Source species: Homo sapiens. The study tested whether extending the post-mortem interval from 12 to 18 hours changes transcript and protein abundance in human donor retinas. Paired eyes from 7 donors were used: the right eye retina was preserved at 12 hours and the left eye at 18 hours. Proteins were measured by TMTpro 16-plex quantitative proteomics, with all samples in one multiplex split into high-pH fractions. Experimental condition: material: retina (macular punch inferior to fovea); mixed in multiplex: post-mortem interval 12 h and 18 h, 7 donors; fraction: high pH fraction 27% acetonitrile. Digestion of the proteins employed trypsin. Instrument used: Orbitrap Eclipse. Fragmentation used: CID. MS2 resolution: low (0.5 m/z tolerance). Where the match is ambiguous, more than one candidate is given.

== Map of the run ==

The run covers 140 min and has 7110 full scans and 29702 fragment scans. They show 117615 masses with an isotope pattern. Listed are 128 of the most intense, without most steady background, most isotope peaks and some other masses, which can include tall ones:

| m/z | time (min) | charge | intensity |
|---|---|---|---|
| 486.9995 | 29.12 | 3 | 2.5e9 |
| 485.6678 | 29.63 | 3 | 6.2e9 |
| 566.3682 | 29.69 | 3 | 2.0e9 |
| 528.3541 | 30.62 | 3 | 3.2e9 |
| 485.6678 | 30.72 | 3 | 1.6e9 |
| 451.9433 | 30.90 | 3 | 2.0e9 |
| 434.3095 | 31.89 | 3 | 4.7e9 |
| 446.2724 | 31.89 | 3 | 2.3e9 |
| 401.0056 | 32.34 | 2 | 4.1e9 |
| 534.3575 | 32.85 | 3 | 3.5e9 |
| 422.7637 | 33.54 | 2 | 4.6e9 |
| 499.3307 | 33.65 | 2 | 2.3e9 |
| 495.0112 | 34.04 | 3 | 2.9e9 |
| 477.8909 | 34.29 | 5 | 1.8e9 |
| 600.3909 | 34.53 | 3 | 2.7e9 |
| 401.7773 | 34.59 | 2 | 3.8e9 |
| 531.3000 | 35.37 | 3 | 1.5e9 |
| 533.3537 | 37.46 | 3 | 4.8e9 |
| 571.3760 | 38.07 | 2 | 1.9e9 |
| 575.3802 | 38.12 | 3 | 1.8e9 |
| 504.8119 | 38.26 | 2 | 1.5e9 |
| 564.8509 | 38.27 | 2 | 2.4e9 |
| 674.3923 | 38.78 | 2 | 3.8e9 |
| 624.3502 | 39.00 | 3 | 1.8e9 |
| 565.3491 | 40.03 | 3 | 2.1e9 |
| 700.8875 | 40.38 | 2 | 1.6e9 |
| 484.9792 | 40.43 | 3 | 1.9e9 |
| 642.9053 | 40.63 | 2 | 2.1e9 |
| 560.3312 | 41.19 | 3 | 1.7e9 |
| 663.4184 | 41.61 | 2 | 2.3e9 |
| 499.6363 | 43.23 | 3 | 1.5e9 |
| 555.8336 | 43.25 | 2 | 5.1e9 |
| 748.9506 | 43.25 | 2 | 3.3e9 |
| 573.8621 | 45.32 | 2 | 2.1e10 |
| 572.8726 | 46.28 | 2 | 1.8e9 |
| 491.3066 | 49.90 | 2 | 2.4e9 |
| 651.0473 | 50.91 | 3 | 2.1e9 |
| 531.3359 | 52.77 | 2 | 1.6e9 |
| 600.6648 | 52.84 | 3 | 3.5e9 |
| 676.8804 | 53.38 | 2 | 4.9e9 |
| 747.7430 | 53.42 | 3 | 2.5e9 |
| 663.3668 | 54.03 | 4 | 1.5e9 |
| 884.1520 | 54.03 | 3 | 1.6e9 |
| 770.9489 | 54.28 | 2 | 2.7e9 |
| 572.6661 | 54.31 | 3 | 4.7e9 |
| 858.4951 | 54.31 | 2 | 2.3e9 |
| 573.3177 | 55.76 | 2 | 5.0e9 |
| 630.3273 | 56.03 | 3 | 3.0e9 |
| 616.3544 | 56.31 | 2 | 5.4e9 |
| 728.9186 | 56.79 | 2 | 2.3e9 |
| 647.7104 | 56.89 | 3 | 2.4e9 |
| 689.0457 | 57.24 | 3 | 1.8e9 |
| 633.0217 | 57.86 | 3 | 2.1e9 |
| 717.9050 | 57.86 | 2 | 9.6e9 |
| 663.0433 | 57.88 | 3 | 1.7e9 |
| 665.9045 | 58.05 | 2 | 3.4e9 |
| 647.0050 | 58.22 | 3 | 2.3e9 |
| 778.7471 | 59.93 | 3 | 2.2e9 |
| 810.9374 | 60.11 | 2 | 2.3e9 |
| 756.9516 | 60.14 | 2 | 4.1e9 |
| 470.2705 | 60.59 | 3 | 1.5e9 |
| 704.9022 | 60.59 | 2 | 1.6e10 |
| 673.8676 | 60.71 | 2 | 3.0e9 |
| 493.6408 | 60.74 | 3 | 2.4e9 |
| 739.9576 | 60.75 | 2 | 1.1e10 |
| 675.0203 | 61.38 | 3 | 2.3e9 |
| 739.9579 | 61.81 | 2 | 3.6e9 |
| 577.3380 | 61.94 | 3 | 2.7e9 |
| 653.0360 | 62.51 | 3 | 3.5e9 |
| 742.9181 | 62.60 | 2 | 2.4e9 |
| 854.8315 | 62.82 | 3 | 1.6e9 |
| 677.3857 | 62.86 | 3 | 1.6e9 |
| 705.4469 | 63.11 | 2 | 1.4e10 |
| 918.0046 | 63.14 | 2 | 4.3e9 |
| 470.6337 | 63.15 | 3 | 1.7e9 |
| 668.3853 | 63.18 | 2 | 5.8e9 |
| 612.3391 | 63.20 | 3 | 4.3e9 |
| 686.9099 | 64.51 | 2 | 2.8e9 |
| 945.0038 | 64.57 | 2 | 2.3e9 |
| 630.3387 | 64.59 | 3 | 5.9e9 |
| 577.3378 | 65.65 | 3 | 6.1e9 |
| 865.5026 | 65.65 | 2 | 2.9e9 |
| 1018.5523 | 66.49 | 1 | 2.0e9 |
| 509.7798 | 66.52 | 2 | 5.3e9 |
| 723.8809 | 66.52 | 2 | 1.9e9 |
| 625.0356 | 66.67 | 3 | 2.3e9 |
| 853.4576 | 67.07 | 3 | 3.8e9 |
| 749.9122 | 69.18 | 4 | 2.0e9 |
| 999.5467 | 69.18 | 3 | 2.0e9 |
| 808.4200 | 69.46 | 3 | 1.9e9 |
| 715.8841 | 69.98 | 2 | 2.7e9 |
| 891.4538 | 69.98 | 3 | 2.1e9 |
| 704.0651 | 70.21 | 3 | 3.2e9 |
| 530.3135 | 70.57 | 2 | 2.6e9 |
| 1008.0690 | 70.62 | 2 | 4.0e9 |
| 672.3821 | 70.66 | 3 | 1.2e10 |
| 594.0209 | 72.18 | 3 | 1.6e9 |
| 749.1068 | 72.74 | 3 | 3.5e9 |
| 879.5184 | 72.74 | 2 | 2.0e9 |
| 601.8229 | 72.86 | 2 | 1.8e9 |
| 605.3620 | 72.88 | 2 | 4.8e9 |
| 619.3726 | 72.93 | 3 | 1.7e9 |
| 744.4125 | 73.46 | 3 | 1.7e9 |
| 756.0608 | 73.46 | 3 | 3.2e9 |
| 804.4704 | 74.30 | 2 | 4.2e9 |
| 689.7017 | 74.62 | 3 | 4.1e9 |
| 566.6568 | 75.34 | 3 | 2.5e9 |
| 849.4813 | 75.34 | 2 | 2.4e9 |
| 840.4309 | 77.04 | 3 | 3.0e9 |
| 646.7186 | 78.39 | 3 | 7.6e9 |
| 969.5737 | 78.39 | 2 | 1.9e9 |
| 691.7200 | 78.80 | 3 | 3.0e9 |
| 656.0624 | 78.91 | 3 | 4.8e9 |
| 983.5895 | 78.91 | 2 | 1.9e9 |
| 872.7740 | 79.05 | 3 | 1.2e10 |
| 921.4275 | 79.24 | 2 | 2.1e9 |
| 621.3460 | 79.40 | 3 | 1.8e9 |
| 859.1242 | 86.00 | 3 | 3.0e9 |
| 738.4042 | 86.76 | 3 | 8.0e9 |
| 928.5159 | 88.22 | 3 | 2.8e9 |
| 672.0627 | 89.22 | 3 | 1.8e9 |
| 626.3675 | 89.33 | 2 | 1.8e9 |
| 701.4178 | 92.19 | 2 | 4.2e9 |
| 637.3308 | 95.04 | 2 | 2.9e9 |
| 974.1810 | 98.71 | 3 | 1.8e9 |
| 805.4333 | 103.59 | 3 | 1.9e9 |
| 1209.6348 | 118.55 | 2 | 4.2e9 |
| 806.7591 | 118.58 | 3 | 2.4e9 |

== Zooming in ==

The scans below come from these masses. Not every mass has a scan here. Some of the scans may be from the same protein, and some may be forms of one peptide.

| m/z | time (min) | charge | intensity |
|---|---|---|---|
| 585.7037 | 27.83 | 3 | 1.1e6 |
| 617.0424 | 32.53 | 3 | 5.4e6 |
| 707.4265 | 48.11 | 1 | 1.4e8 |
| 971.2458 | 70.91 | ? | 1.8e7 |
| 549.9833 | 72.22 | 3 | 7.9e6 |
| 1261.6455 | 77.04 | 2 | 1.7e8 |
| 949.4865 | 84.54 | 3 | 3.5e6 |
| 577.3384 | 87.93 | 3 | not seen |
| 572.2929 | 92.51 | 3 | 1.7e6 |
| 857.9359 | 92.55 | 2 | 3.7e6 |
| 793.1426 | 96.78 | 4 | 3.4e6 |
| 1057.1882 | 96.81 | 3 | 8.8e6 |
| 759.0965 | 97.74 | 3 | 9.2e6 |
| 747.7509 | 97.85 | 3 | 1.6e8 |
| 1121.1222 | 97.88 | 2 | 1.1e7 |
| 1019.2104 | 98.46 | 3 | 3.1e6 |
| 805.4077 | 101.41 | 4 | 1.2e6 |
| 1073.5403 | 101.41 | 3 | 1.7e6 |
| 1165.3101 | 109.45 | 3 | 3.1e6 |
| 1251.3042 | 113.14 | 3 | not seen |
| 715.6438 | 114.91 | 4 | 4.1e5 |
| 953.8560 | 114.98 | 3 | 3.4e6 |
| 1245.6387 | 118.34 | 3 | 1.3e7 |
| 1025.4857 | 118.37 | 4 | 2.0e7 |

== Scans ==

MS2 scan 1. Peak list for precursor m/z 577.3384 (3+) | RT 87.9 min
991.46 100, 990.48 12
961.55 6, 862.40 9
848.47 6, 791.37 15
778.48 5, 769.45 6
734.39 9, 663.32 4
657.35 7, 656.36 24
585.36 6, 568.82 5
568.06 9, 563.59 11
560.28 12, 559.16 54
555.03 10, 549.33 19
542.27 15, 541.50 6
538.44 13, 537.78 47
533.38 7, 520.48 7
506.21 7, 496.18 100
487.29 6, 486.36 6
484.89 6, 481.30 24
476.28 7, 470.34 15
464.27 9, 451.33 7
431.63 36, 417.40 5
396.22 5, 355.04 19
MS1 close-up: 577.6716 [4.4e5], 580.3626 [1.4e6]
Proposed sequence: [+304.2071]-LDVTDLLADPVVR
Confidence in the match: 90%
From: Stearoyl-CoA desaturase 5 (SCD5, Q86SK9)
Peak assignments: 470.34: y_4 | 481.30: b_6²⁺ | 533.38: b_2 | 537.78: b_7²⁺ | 585.36: y_5 | 656.36: y_6 | 657.35: y_6 iso1 | 769.45: y_7 | 778.48: b_12²⁺ | 848.47: b_5 | 961.55: b_6

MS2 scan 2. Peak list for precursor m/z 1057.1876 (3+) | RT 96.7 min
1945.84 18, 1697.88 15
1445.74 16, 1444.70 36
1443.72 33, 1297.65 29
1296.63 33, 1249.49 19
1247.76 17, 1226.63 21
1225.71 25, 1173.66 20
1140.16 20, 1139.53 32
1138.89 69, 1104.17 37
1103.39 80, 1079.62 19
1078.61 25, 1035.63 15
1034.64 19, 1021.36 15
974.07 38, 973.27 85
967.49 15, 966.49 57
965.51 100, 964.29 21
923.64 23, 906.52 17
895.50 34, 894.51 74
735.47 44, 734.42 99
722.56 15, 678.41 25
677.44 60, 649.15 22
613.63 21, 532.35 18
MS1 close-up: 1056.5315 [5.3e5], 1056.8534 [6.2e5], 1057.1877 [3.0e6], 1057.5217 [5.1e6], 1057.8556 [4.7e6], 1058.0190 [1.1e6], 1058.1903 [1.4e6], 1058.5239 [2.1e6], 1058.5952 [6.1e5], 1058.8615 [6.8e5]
Proposed sequence: [+304.2071]-QVTC[+57.0215]LQDFFGDDDVFIAC[+57.0215]GPEK[+304.2071]
Confidence in the match: 99%
From: Serine/threonine-protein kinase DCLK2 (DCLK2, Q8N568)
Peak assignments: 532.35: b_2 | 613.63: y_8²⁺ | 677.44: y_3 | 678.41: y_3 iso1 | 722.56: b_9²⁺ | 734.42: y_4 | 735.47: y_4 iso1 | 894.51: y_5 | 895.50: y_5 iso1 | 906.52: b_5 | 923.64: b_13²⁺ | 965.51: y_6 | 966.49: y_6 iso1 | 973.27: b_14²⁺ | 1034.64: b_6 | 1035.63: b_6 iso1 | 1078.61: y_7 | 1079.62: y_7 iso1 | 1103.39: b_16²⁺ | 1138.89: b_17²⁺ | 1225.71: y_8 | 1226.63: y_8 iso1 | 1296.63: b_8 | 1297.65: b_8 iso1 | 1443.72: b_9 | 1444.70: b_9 iso1

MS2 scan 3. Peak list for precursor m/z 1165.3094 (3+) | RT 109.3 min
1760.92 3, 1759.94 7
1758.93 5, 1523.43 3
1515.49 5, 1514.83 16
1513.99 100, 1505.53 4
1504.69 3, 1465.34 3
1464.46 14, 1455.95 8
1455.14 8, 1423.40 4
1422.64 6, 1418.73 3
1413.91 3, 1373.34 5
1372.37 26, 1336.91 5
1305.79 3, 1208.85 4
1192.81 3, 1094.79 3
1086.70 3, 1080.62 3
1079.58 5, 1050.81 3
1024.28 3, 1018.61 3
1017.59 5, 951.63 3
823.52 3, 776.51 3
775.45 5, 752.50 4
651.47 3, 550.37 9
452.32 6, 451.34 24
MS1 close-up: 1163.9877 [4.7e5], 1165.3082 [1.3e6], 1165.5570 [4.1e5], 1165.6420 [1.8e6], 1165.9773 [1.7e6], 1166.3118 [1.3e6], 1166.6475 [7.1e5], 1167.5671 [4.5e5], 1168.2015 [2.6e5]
Proposed sequence: [+304.2071]-DELILEGN[+0.9840]DIELVSNSAALIQQATTVK[+304.2071]
Confidence in the match: 65%
Not ruled out: [+304.2071]-DELILEGNDIELVSN[+0.9840]SAALIQQATTVK[+304.2071], 10%; anything else, 25%
The fragments leave the site open.
From: Large ribosomal subunit protein uL6 (RPL9, P32969), if the peptide is right
Peak assignments for the first candidate: 451.34: y_1 | 452.32: y_1 iso1 | 550.37: y_2 | 651.47: y_3 | 752.50: y_4 | 775.45: b_4 | 776.51: b_4 iso1 | 823.52: y_5 | 951.63: y_6 | 1017.59: b_6 | 1018.61: b_6 iso1 | 1024.28: b_16²⁺ | 1079.58: y_7 | 1080.62: y_7 iso1 | 1192.81: y_8 | 1305.79: y_9 | 1464.46: y_25-H2O²⁺ or b_25-NH3²⁺ | 1758.93: b_13 | 1759.94: b_13 iso1

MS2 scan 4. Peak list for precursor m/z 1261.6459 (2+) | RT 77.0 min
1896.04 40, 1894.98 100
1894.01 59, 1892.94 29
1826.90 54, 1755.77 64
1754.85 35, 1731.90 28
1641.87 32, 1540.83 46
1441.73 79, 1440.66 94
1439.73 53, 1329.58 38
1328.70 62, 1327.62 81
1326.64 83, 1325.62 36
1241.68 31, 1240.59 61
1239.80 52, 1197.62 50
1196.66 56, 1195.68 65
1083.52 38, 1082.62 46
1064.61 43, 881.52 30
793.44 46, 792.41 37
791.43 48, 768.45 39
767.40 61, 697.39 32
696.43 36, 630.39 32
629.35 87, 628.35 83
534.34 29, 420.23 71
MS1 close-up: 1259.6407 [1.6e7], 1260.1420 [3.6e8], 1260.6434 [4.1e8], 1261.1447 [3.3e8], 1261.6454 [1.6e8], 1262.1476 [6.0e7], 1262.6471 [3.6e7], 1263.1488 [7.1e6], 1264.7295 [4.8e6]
Proposed sequence: [+304.2071]-DLYAN[+0.9840]TVLSGGSTM[+15.9949]YPGIADR
Confidence in the match: 80%
Not ruled out: [+304.2071]-DLYANTVLSGGSTM[+15.9949]YPGIADR via the M+1 peak, 10%
Deamidation and a 13C precursor both add about 1 Da.
From: Beta-actin-like protein 2 (ACTBL2, Q562R1)
Peak assignments for the first candidate: 420.23: b_1 | 628.35: y_6 | 696.43: b_3 | 767.40: b_4 | 768.45: b_4 iso1 | 791.43: y_7 | 1064.61: b_7-H2O | 1082.62: b_7 | 1083.52: b_7 iso1 | 1195.68: b_8 | 1196.66: b_8 iso1 | 1240.59: y_12 | 1241.68: y_12 iso1 | 1327.62: y_13 | 1328.70: y_13 iso1 | 1440.66: y_14 | 1441.73: y_14 iso1 | 1731.90: b_14 | 1755.77: y_17 | 1826.90: y_18 | 1894.98: b_15 | 1896.04: b_15 iso1

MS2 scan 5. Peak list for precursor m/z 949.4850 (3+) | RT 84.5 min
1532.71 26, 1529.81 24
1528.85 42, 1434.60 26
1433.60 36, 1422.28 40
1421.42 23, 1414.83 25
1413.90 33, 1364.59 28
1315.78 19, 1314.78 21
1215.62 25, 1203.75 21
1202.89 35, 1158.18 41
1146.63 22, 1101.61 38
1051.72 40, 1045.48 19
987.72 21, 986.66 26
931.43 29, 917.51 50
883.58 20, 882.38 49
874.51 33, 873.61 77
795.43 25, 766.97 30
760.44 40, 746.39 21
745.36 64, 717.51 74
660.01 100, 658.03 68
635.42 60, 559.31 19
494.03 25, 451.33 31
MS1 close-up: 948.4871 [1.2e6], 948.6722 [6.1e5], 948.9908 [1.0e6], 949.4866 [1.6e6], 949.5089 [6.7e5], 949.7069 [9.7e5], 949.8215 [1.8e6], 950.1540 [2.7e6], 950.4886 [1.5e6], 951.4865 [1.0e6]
Proposed sequence: [+304.2071]-LDINLLDNVVN[+0.9840]C[+57.0215]LYHGEGAQQR
Confidence in the match: 98%
From: Exportin-1 (XPO1, O14980)
Peak assignments: 494.03: b_6²⁺ | 559.31: y_5 | 660.01: y_11²⁺ | 717.51: y_12²⁺ | 745.36: y_7 | 746.39: y_7 iso1 | 760.44: b_4 | 766.97: y_13²⁺ | 873.61: y_15²⁺ or b_5 | 882.38: y_8 | 986.66: b_6 | 1045.48: y_9 | 1051.72: b_15²⁺ | 1101.61: b_7 | 1314.78: b_9 | 1315.78: b_9 iso1 | 1413.90: b_10 | 1414.83: b_10 iso1 | 1433.60: y_12 | 1434.60: y_12 iso1 | 1528.85: b_11 | 1529.81: b_11 iso1 | 1532.71: y_13

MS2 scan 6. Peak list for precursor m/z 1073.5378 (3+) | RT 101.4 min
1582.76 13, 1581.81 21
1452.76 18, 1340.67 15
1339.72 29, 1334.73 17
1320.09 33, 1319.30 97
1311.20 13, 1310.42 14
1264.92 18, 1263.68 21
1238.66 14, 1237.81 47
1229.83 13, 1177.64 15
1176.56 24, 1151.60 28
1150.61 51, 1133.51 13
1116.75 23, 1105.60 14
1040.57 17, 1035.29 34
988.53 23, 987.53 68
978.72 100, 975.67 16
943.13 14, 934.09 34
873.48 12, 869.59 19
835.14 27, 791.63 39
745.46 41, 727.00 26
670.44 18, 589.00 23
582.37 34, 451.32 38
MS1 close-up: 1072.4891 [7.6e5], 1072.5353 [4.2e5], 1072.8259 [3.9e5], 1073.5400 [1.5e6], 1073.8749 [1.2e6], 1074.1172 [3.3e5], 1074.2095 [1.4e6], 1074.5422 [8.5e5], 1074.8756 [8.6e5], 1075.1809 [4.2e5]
Proposed sequence: [+304.2071]-EEIETAQAYLESSEALYNQYMK[+304.2071]
Confidence in the match: 99%
From: KIF-binding protein (KIFBP, Q96EK5)
Peak assignments: 451.32: y_1 | 582.37: y_2 | 589.00: b_8²⁺ | 670.44: b_9²⁺ | 727.00: b_10²⁺ | 745.46: y_3 | 791.63: b_11²⁺ | 835.14: b_12²⁺ | 869.59: b_13-H2O²⁺ | 873.48: y_4 | 934.09: b_14-H2O²⁺ | 943.13: b_14²⁺ | 978.72: b_15²⁺ | 987.53: y_5 | 988.53: y_5 iso1 | 1035.29: b_16²⁺ | 1105.60: b_7 | 1116.75: b_17²⁺ | 1133.51: y_6-NH3 | 1150.61: y_6 | 1151.60: y_6 iso1 | 1176.56: b_8 | 1177.64: b_8 iso1 | 1237.81: b_19²⁺ | 1263.68: y_7 | 1310.42: b_20-H2O²⁺ | 1319.30: b_20²⁺ | 1334.73: y_8 | 1339.72: b_9 | 1340.67: b_9 iso1 | 1452.76: b_10 | 1581.81: b_11 | 1582.76: b_11 iso1

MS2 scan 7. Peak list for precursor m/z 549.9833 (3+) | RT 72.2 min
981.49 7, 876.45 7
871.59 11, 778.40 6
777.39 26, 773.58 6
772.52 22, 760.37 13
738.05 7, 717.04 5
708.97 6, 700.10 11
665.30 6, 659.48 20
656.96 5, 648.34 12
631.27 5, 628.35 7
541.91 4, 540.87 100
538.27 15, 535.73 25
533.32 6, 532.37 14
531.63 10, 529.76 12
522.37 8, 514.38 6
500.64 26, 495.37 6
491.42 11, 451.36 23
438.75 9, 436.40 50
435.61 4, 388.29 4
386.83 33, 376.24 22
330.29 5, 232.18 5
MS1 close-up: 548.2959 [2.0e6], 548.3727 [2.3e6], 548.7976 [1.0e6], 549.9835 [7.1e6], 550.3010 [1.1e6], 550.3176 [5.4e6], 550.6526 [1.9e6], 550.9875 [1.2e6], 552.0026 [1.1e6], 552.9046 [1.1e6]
Proposed sequence: [+304.2071]-LLQLVEDR[+0.9840]GSGR
Confidence in the match: 90%
From: Probable ATP-dependent RNA helicase DDX5 (DDX5, P17844)
Peak assignments: 232.18: y_2 | 376.24: y_4 | 386.83: b_4²⁺ | 436.40: b_5²⁺ | 438.75: y_8²⁺ | 495.37: y_9²⁺ | 631.27: y_6-NH3 | 648.34: y_6 | 659.48: b_3 | 700.10: b_10-H2O²⁺ | 708.97: b_10²⁺ | 760.37: y_7-NH3 | 772.52: b_4 | 773.58: b_4 iso1 | 777.39: y_7 | 778.40: y_7 iso1 | 871.59: b_5 | 876.45: y_8

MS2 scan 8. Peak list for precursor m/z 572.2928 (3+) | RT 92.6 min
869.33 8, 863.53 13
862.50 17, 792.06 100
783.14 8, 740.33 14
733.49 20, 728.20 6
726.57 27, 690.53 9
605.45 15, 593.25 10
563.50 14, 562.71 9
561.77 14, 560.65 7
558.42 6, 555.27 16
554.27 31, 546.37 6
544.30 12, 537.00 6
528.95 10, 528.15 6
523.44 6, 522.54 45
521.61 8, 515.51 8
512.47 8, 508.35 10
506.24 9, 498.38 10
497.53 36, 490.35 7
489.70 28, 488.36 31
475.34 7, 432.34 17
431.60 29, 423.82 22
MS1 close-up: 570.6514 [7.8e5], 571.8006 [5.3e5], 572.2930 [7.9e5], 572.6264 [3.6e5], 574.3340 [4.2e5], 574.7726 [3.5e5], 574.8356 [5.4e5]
Proposed sequence: [+304.2071]-VDTILEFSQNMN
Confidence in the match: 90%
From: Exportin-1 (XPO1, O14980)
Peak assignments: 488.36: b_6²⁺ | 506.24: y_4 | 561.77: b_7²⁺ | 593.25: y_5 | 605.45: b_8²⁺ | 726.57: b_10²⁺ | 733.49: b_4 | 740.33: y_6 | 783.14: b_11-H2O²⁺ | 792.06: b_11²⁺ | 869.33: y_7

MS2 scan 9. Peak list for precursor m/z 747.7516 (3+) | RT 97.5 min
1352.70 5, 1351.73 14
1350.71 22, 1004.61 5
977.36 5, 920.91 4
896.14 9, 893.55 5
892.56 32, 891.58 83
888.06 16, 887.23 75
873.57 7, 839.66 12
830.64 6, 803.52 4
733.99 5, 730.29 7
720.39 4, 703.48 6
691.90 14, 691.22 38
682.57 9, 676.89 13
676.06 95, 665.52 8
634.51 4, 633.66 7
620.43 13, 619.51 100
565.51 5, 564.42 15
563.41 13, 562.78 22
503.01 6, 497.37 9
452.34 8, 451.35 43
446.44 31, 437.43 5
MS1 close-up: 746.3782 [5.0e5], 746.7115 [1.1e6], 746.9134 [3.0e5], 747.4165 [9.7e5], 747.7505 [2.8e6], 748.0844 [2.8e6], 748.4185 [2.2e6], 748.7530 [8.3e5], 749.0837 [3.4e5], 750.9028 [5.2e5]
Proposed sequence: [+304.2071]-MEEVEAMLLPETLK[+304.2071]
Confidence in the match: 90%
From: Alpha-1-antichymotrypsin (SERPINA3, P01011)
Peak assignments: 446.44: y_5²⁺ | 451.35: y_1 | 452.34: y_1 iso1 | 497.37: b_6²⁺ | 503.01: y_6²⁺ | 562.78: b_7²⁺ | 564.42: y_2 | 565.51: y_2 iso1 | 619.51: b_8²⁺ | 665.52: y_3 | 676.06: b_9²⁺ | 839.66: b_12²⁺ | 873.57: y_5-H2O | 887.23: b_13-H2O²⁺ | 891.58: y_5 | 892.56: y_5 iso1 | 896.14: b_13²⁺ | 1004.61: y_6 | 1350.71: b_9 | 1351.73: b_9 iso1

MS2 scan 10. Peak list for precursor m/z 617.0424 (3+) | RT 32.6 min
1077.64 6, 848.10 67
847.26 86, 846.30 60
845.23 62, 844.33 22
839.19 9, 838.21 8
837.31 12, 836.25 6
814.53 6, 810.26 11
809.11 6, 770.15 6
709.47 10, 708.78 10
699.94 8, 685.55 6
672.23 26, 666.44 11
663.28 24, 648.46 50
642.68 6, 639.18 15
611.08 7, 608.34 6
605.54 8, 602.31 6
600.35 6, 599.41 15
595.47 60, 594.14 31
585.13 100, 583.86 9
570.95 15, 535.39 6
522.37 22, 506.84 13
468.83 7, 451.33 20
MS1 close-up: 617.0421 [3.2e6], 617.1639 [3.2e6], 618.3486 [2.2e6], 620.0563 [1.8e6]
Proposed sequence: [+304.2071]-K[+304.2071]FQGAGSNK[+304.2071]
Confidence in the match: 85%
Not ruled out: anything else, 15%
From: Interleukin enhancer-binding factor 3 (ILF3, Q12906)
Peak assignments: 451.33: y_1 | 506.84: b_3²⁺ | 535.39: b_4²⁺ | 570.95: b_5²⁺ | 599.41: b_6²⁺ | 611.08: p-H2O³⁺ | 699.94: b_8²⁺ | 709.47: y_4 | 837.31: y_6 | 838.21: y_6 iso1

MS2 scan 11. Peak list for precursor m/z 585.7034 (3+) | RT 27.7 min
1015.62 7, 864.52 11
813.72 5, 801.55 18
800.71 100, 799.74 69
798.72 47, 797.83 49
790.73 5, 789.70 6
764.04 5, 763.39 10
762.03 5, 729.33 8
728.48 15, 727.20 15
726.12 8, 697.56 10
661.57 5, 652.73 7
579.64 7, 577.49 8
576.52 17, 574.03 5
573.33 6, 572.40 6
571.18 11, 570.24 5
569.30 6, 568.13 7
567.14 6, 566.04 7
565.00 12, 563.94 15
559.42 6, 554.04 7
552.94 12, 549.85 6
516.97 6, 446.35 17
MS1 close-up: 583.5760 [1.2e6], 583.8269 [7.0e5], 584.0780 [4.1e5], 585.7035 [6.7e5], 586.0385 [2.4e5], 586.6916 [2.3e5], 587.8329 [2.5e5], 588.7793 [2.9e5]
Proposed sequence: [+304.2071]-GPK[+304.2071]PSTQK[+304.2071]
Confidence in the match: 90%
From: SWI/SNF-related matrix-associated actin-dependent regulator of chromatin subfamily A member 5 (SMARCA5, O60264)
Peak assignments: 446.35: b_3²⁺ | 697.56: y_7²⁺ | 864.52: y_5

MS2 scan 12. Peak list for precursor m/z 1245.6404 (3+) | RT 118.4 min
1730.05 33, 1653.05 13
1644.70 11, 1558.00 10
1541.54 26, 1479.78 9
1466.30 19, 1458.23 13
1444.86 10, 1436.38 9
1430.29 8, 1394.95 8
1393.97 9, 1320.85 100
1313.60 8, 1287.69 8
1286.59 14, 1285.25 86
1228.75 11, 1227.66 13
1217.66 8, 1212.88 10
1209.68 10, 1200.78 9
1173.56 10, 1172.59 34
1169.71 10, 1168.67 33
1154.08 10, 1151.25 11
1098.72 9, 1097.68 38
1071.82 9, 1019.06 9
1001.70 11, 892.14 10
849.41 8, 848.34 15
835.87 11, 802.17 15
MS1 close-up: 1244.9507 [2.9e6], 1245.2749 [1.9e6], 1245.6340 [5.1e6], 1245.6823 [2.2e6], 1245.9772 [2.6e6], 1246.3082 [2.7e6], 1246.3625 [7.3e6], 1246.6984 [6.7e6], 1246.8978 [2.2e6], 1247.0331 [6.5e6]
Proposed sequence: [+304.2071]-AGGLGINLATADVVILYDSDWNPQVDLQAMDR
Confidence in the match: 60%
Not ruled out: anything else, 40%
From: SWI/SNF-related matrix-associated actin-dependent regulator of chromatin subfamily A member 5 (SMARCA5, O60264), if the peptide is right
Peak assignments: 848.34: y_7 | 849.41: y_7 iso1 | 892.14: b_16²⁺ | 1172.59: y_10 | 1173.56: y_10 iso1 | 1286.59: y_11 | 1287.69: y_11 iso1

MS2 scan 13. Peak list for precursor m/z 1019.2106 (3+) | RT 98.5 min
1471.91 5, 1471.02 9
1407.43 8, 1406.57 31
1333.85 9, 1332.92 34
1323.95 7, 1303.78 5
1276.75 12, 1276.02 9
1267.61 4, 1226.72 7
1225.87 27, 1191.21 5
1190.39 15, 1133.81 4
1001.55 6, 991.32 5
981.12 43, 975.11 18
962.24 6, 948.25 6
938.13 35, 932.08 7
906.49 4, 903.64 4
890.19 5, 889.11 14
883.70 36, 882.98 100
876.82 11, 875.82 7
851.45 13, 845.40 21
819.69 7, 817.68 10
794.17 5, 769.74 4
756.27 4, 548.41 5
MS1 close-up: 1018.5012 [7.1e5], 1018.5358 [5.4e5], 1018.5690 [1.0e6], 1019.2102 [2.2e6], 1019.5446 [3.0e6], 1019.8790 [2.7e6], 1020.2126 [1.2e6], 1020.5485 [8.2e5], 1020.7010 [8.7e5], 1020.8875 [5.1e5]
Proposed sequence: [+304.2071]-TK[+304.2071]PMLETEVLDNDGGGLATIFEP
Confidence in the match: 90%
From: Exportin-5 (XPO5, Q9HAV4)
Peak assignments: 819.69: b_9²⁺ | 1133.81: b_16²⁺ | 1190.39: b_17²⁺ or y_12 | 1225.87: b_18²⁺ | 1276.02: b_19²⁺ | 1323.95: b_20-H2O²⁺ | 1332.92: b_20²⁺ | 1406.57: b_21²⁺ | 1471.02: b_22²⁺

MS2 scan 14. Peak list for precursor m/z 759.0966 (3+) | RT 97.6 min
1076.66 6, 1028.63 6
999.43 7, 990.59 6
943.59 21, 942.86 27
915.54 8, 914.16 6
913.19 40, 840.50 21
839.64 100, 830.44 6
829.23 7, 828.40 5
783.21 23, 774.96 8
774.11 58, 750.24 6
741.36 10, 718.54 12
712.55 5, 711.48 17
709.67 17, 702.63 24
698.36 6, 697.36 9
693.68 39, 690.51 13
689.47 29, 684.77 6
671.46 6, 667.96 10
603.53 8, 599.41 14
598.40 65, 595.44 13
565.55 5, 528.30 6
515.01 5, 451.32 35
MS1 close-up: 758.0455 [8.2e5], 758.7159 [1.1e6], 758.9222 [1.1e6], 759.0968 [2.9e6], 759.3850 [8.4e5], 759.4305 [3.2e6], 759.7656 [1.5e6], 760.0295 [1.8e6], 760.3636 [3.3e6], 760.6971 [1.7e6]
Proposed sequence: [+304.2071]-MLLVSEVEETEIFK[+304.2071]
Confidence in the match: 90%
From: Exportin-1 (XPO1, O14980)
Peak assignments: 451.32: y_1 | 598.40: y_2 | 599.41: y_2 iso1 | 603.53: b_8²⁺ | 667.96: b_9²⁺ | 709.67: b_10-H2O²⁺ | 711.48: y_3 | 712.55: y_3 iso1 | 718.54: b_10²⁺ | 774.11: b_11-H2O²⁺ | 783.21: b_11²⁺ | 839.64: b_12²⁺ | 913.19: b_13²⁺ | 1076.66: b_7

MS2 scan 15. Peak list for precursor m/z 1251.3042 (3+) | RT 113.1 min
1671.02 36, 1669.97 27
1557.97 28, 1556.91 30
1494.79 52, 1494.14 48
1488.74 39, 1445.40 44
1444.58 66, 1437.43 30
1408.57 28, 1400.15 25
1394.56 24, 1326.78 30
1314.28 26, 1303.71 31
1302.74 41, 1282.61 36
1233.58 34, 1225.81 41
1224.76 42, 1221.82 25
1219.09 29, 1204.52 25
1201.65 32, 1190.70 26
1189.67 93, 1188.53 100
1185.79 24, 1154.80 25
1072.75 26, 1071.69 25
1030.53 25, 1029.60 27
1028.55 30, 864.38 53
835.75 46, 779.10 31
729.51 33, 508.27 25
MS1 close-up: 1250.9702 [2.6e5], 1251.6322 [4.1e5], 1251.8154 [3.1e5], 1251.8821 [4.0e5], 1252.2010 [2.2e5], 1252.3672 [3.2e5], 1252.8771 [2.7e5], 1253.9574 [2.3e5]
Proposed sequence: [+304.2071]-AGGLGINLATADVVILYDSDWNPQVDLQAM[+15.9949]DR via the M+1 peak
Confidence in the match: 90%
From: SWI/SNF-related matrix-associated actin-dependent regulator of chromatin subfamily A member 5 (SMARCA5, O60264)
Peak assignments: 508.27: y_4 | 779.10: b_14²⁺ | 864.38: y_7 | 1071.69: b_9 | 1188.53: y_10 | 1189.67: y_10 iso1 | 1282.61: b_22²⁺ | 1302.74: y_11 | 1303.71: y_11 iso1 | 1394.56: b_24²⁺ | 1444.58: b_25²⁺ | 1488.74: y_12 | 1556.91: b_14 | 1557.97: b_14 iso1 | 1669.97: b_15

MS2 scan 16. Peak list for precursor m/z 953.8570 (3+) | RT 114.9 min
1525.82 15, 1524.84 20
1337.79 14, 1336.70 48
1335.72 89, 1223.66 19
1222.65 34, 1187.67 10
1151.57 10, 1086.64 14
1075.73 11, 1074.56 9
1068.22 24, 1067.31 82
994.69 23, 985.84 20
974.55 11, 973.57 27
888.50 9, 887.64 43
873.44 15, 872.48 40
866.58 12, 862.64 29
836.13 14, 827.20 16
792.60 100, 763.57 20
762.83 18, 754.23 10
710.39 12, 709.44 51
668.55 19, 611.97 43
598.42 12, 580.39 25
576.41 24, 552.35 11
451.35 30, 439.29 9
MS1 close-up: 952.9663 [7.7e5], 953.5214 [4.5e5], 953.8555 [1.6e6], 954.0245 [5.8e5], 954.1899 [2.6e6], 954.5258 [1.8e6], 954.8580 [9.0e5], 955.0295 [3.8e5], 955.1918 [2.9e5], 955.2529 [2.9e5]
Proposed sequence: [+304.2071]-DLFGEVDAALPLDILTYEEK[+304.2071]
Confidence in the match: 99%
From: Ribonuclease P protein subunit p14 (RPP14, O95059)
Peak assignments: 451.35: y_1 | 576.41: b_8²⁺ | 580.39: y_2 | 611.97: b_9²⁺ | 668.55: b_10²⁺ | 709.44: y_3 | 710.39: y_3 iso1 | 762.83: y_10²⁺ | 866.58: b_5 | 872.48: y_4 | 873.44: y_4 iso1 | 887.64: b_14²⁺ | 973.57: y_5 | 974.55: y_5 iso1 | 985.84: b_16-H2O²⁺ | 994.69: b_16²⁺ | 1067.31: b_17-H2O²⁺ | 1086.64: y_6 | 1151.57: b_8 | 1222.65: b_9 | 1223.66: b_9 iso1 | 1335.72: b_10 | 1336.70: b_10 iso1 | 1524.84: y_10 | 1525.82: y_10 iso1

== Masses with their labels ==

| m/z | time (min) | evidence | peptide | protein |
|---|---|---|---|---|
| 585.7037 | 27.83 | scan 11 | [+304.2071]-GPK[+304.2071]PSTQK[+304.2071] | SMARCA5 |
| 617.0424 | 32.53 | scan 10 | [+304.2071]-K[+304.2071]FQGAGSNK[+304.2071] | ILF3 |
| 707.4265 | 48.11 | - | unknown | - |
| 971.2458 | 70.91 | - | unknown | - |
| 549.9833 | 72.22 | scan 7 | [+304.2071]-LLQLVEDR[+0.9840]GSGR | DDX5 |
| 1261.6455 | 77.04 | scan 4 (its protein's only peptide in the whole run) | [+304.2071]-DLYAN[+0.9840]TVLSGGSTM[+15.9949]YPGIADR (uncertain) | ACTBL2 (rests on one peptide) |
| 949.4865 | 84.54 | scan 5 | [+304.2071]-LDINLLDNVVN[+0.9840]C[+57.0215]LYHGEGAQQR | XPO1 |
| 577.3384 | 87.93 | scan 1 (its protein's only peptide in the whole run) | [+304.2071]-LDVTDLLADPVVR | SCD5 (rests on one peptide) |
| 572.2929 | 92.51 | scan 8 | [+304.2071]-VDTILEFSQNMN | XPO1 |
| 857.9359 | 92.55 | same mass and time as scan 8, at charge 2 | [+304.2071]-VDTILEFSQNMN | XPO1 |
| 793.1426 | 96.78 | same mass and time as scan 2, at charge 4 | [+304.2071]-QVTC[+57.0215]LQDFFGDDDVFIAC[+57.0215]GPEK[+304.2071] | DCLK2 |
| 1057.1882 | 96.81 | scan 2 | [+304.2071]-QVTC[+57.0215]LQDFFGDDDVFIAC[+57.0215]GPEK[+304.2071] | DCLK2 |
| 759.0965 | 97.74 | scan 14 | [+304.2071]-MLLVSEVEETEIFK[+304.2071] | XPO1 |
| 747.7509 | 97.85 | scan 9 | [+304.2071]-MEEVEAMLLPETLK[+304.2071] | SERPINA3 |
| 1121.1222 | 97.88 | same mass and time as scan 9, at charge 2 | [+304.2071]-MEEVEAMLLPETLK[+304.2071] | SERPINA3 |
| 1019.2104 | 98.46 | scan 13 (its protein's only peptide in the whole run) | [+304.2071]-TK[+304.2071]PMLETEVLDNDGGGLATIFEP | XPO5 (rests on one peptide) |
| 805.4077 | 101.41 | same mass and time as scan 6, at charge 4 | [+304.2071]-EEIETAQAYLESSEALYNQYMK[+304.2071] | KIFBP |
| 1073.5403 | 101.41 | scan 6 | [+304.2071]-EEIETAQAYLESSEALYNQYMK[+304.2071] | KIFBP |
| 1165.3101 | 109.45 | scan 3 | [+304.2071]-DELILEGN[+0.9840]DIELVSNSAALIQQATTVK[+304.2071] (uncertain) | RPL9, if the peptide is right |
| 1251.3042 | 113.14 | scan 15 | [+304.2071]-AGGLGINLATADVVILYDSDWNPQVDLQAM[+15.9949]DR via the M+1 peak | SMARCA5 |
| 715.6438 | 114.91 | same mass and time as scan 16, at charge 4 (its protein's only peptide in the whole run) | [+304.2071]-DLFGEVDAALPLDILTYEEK[+304.2071] | RPP14 (rests on one peptide) |
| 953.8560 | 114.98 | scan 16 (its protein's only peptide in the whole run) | [+304.2071]-DLFGEVDAALPLDILTYEEK[+304.2071] | RPP14 (rests on one peptide) |
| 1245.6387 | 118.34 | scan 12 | [+304.2071]-AGGLGINLATADVVILYDSDWNPQVDLQAMDR (uncertain) | SMARCA5, if the peptide is right |
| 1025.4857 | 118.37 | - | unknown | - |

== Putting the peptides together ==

- Scans 5, 8 and 14: 3 peptides of Exportin-1 (XPO1, O14980). These scans cover residues 23-44, 63-74 and 354-367 of its 1071 residues.
- Scans 11 and 15: 2 peptides of SWI/SNF-related matrix-associated actin-dependent regulator of chromatin subfamily A member 5 (SMARCA5, O60264). These scans cover residues 561-592 and 1027-1034 of its 1052 residues. Scan 12 may belong here too.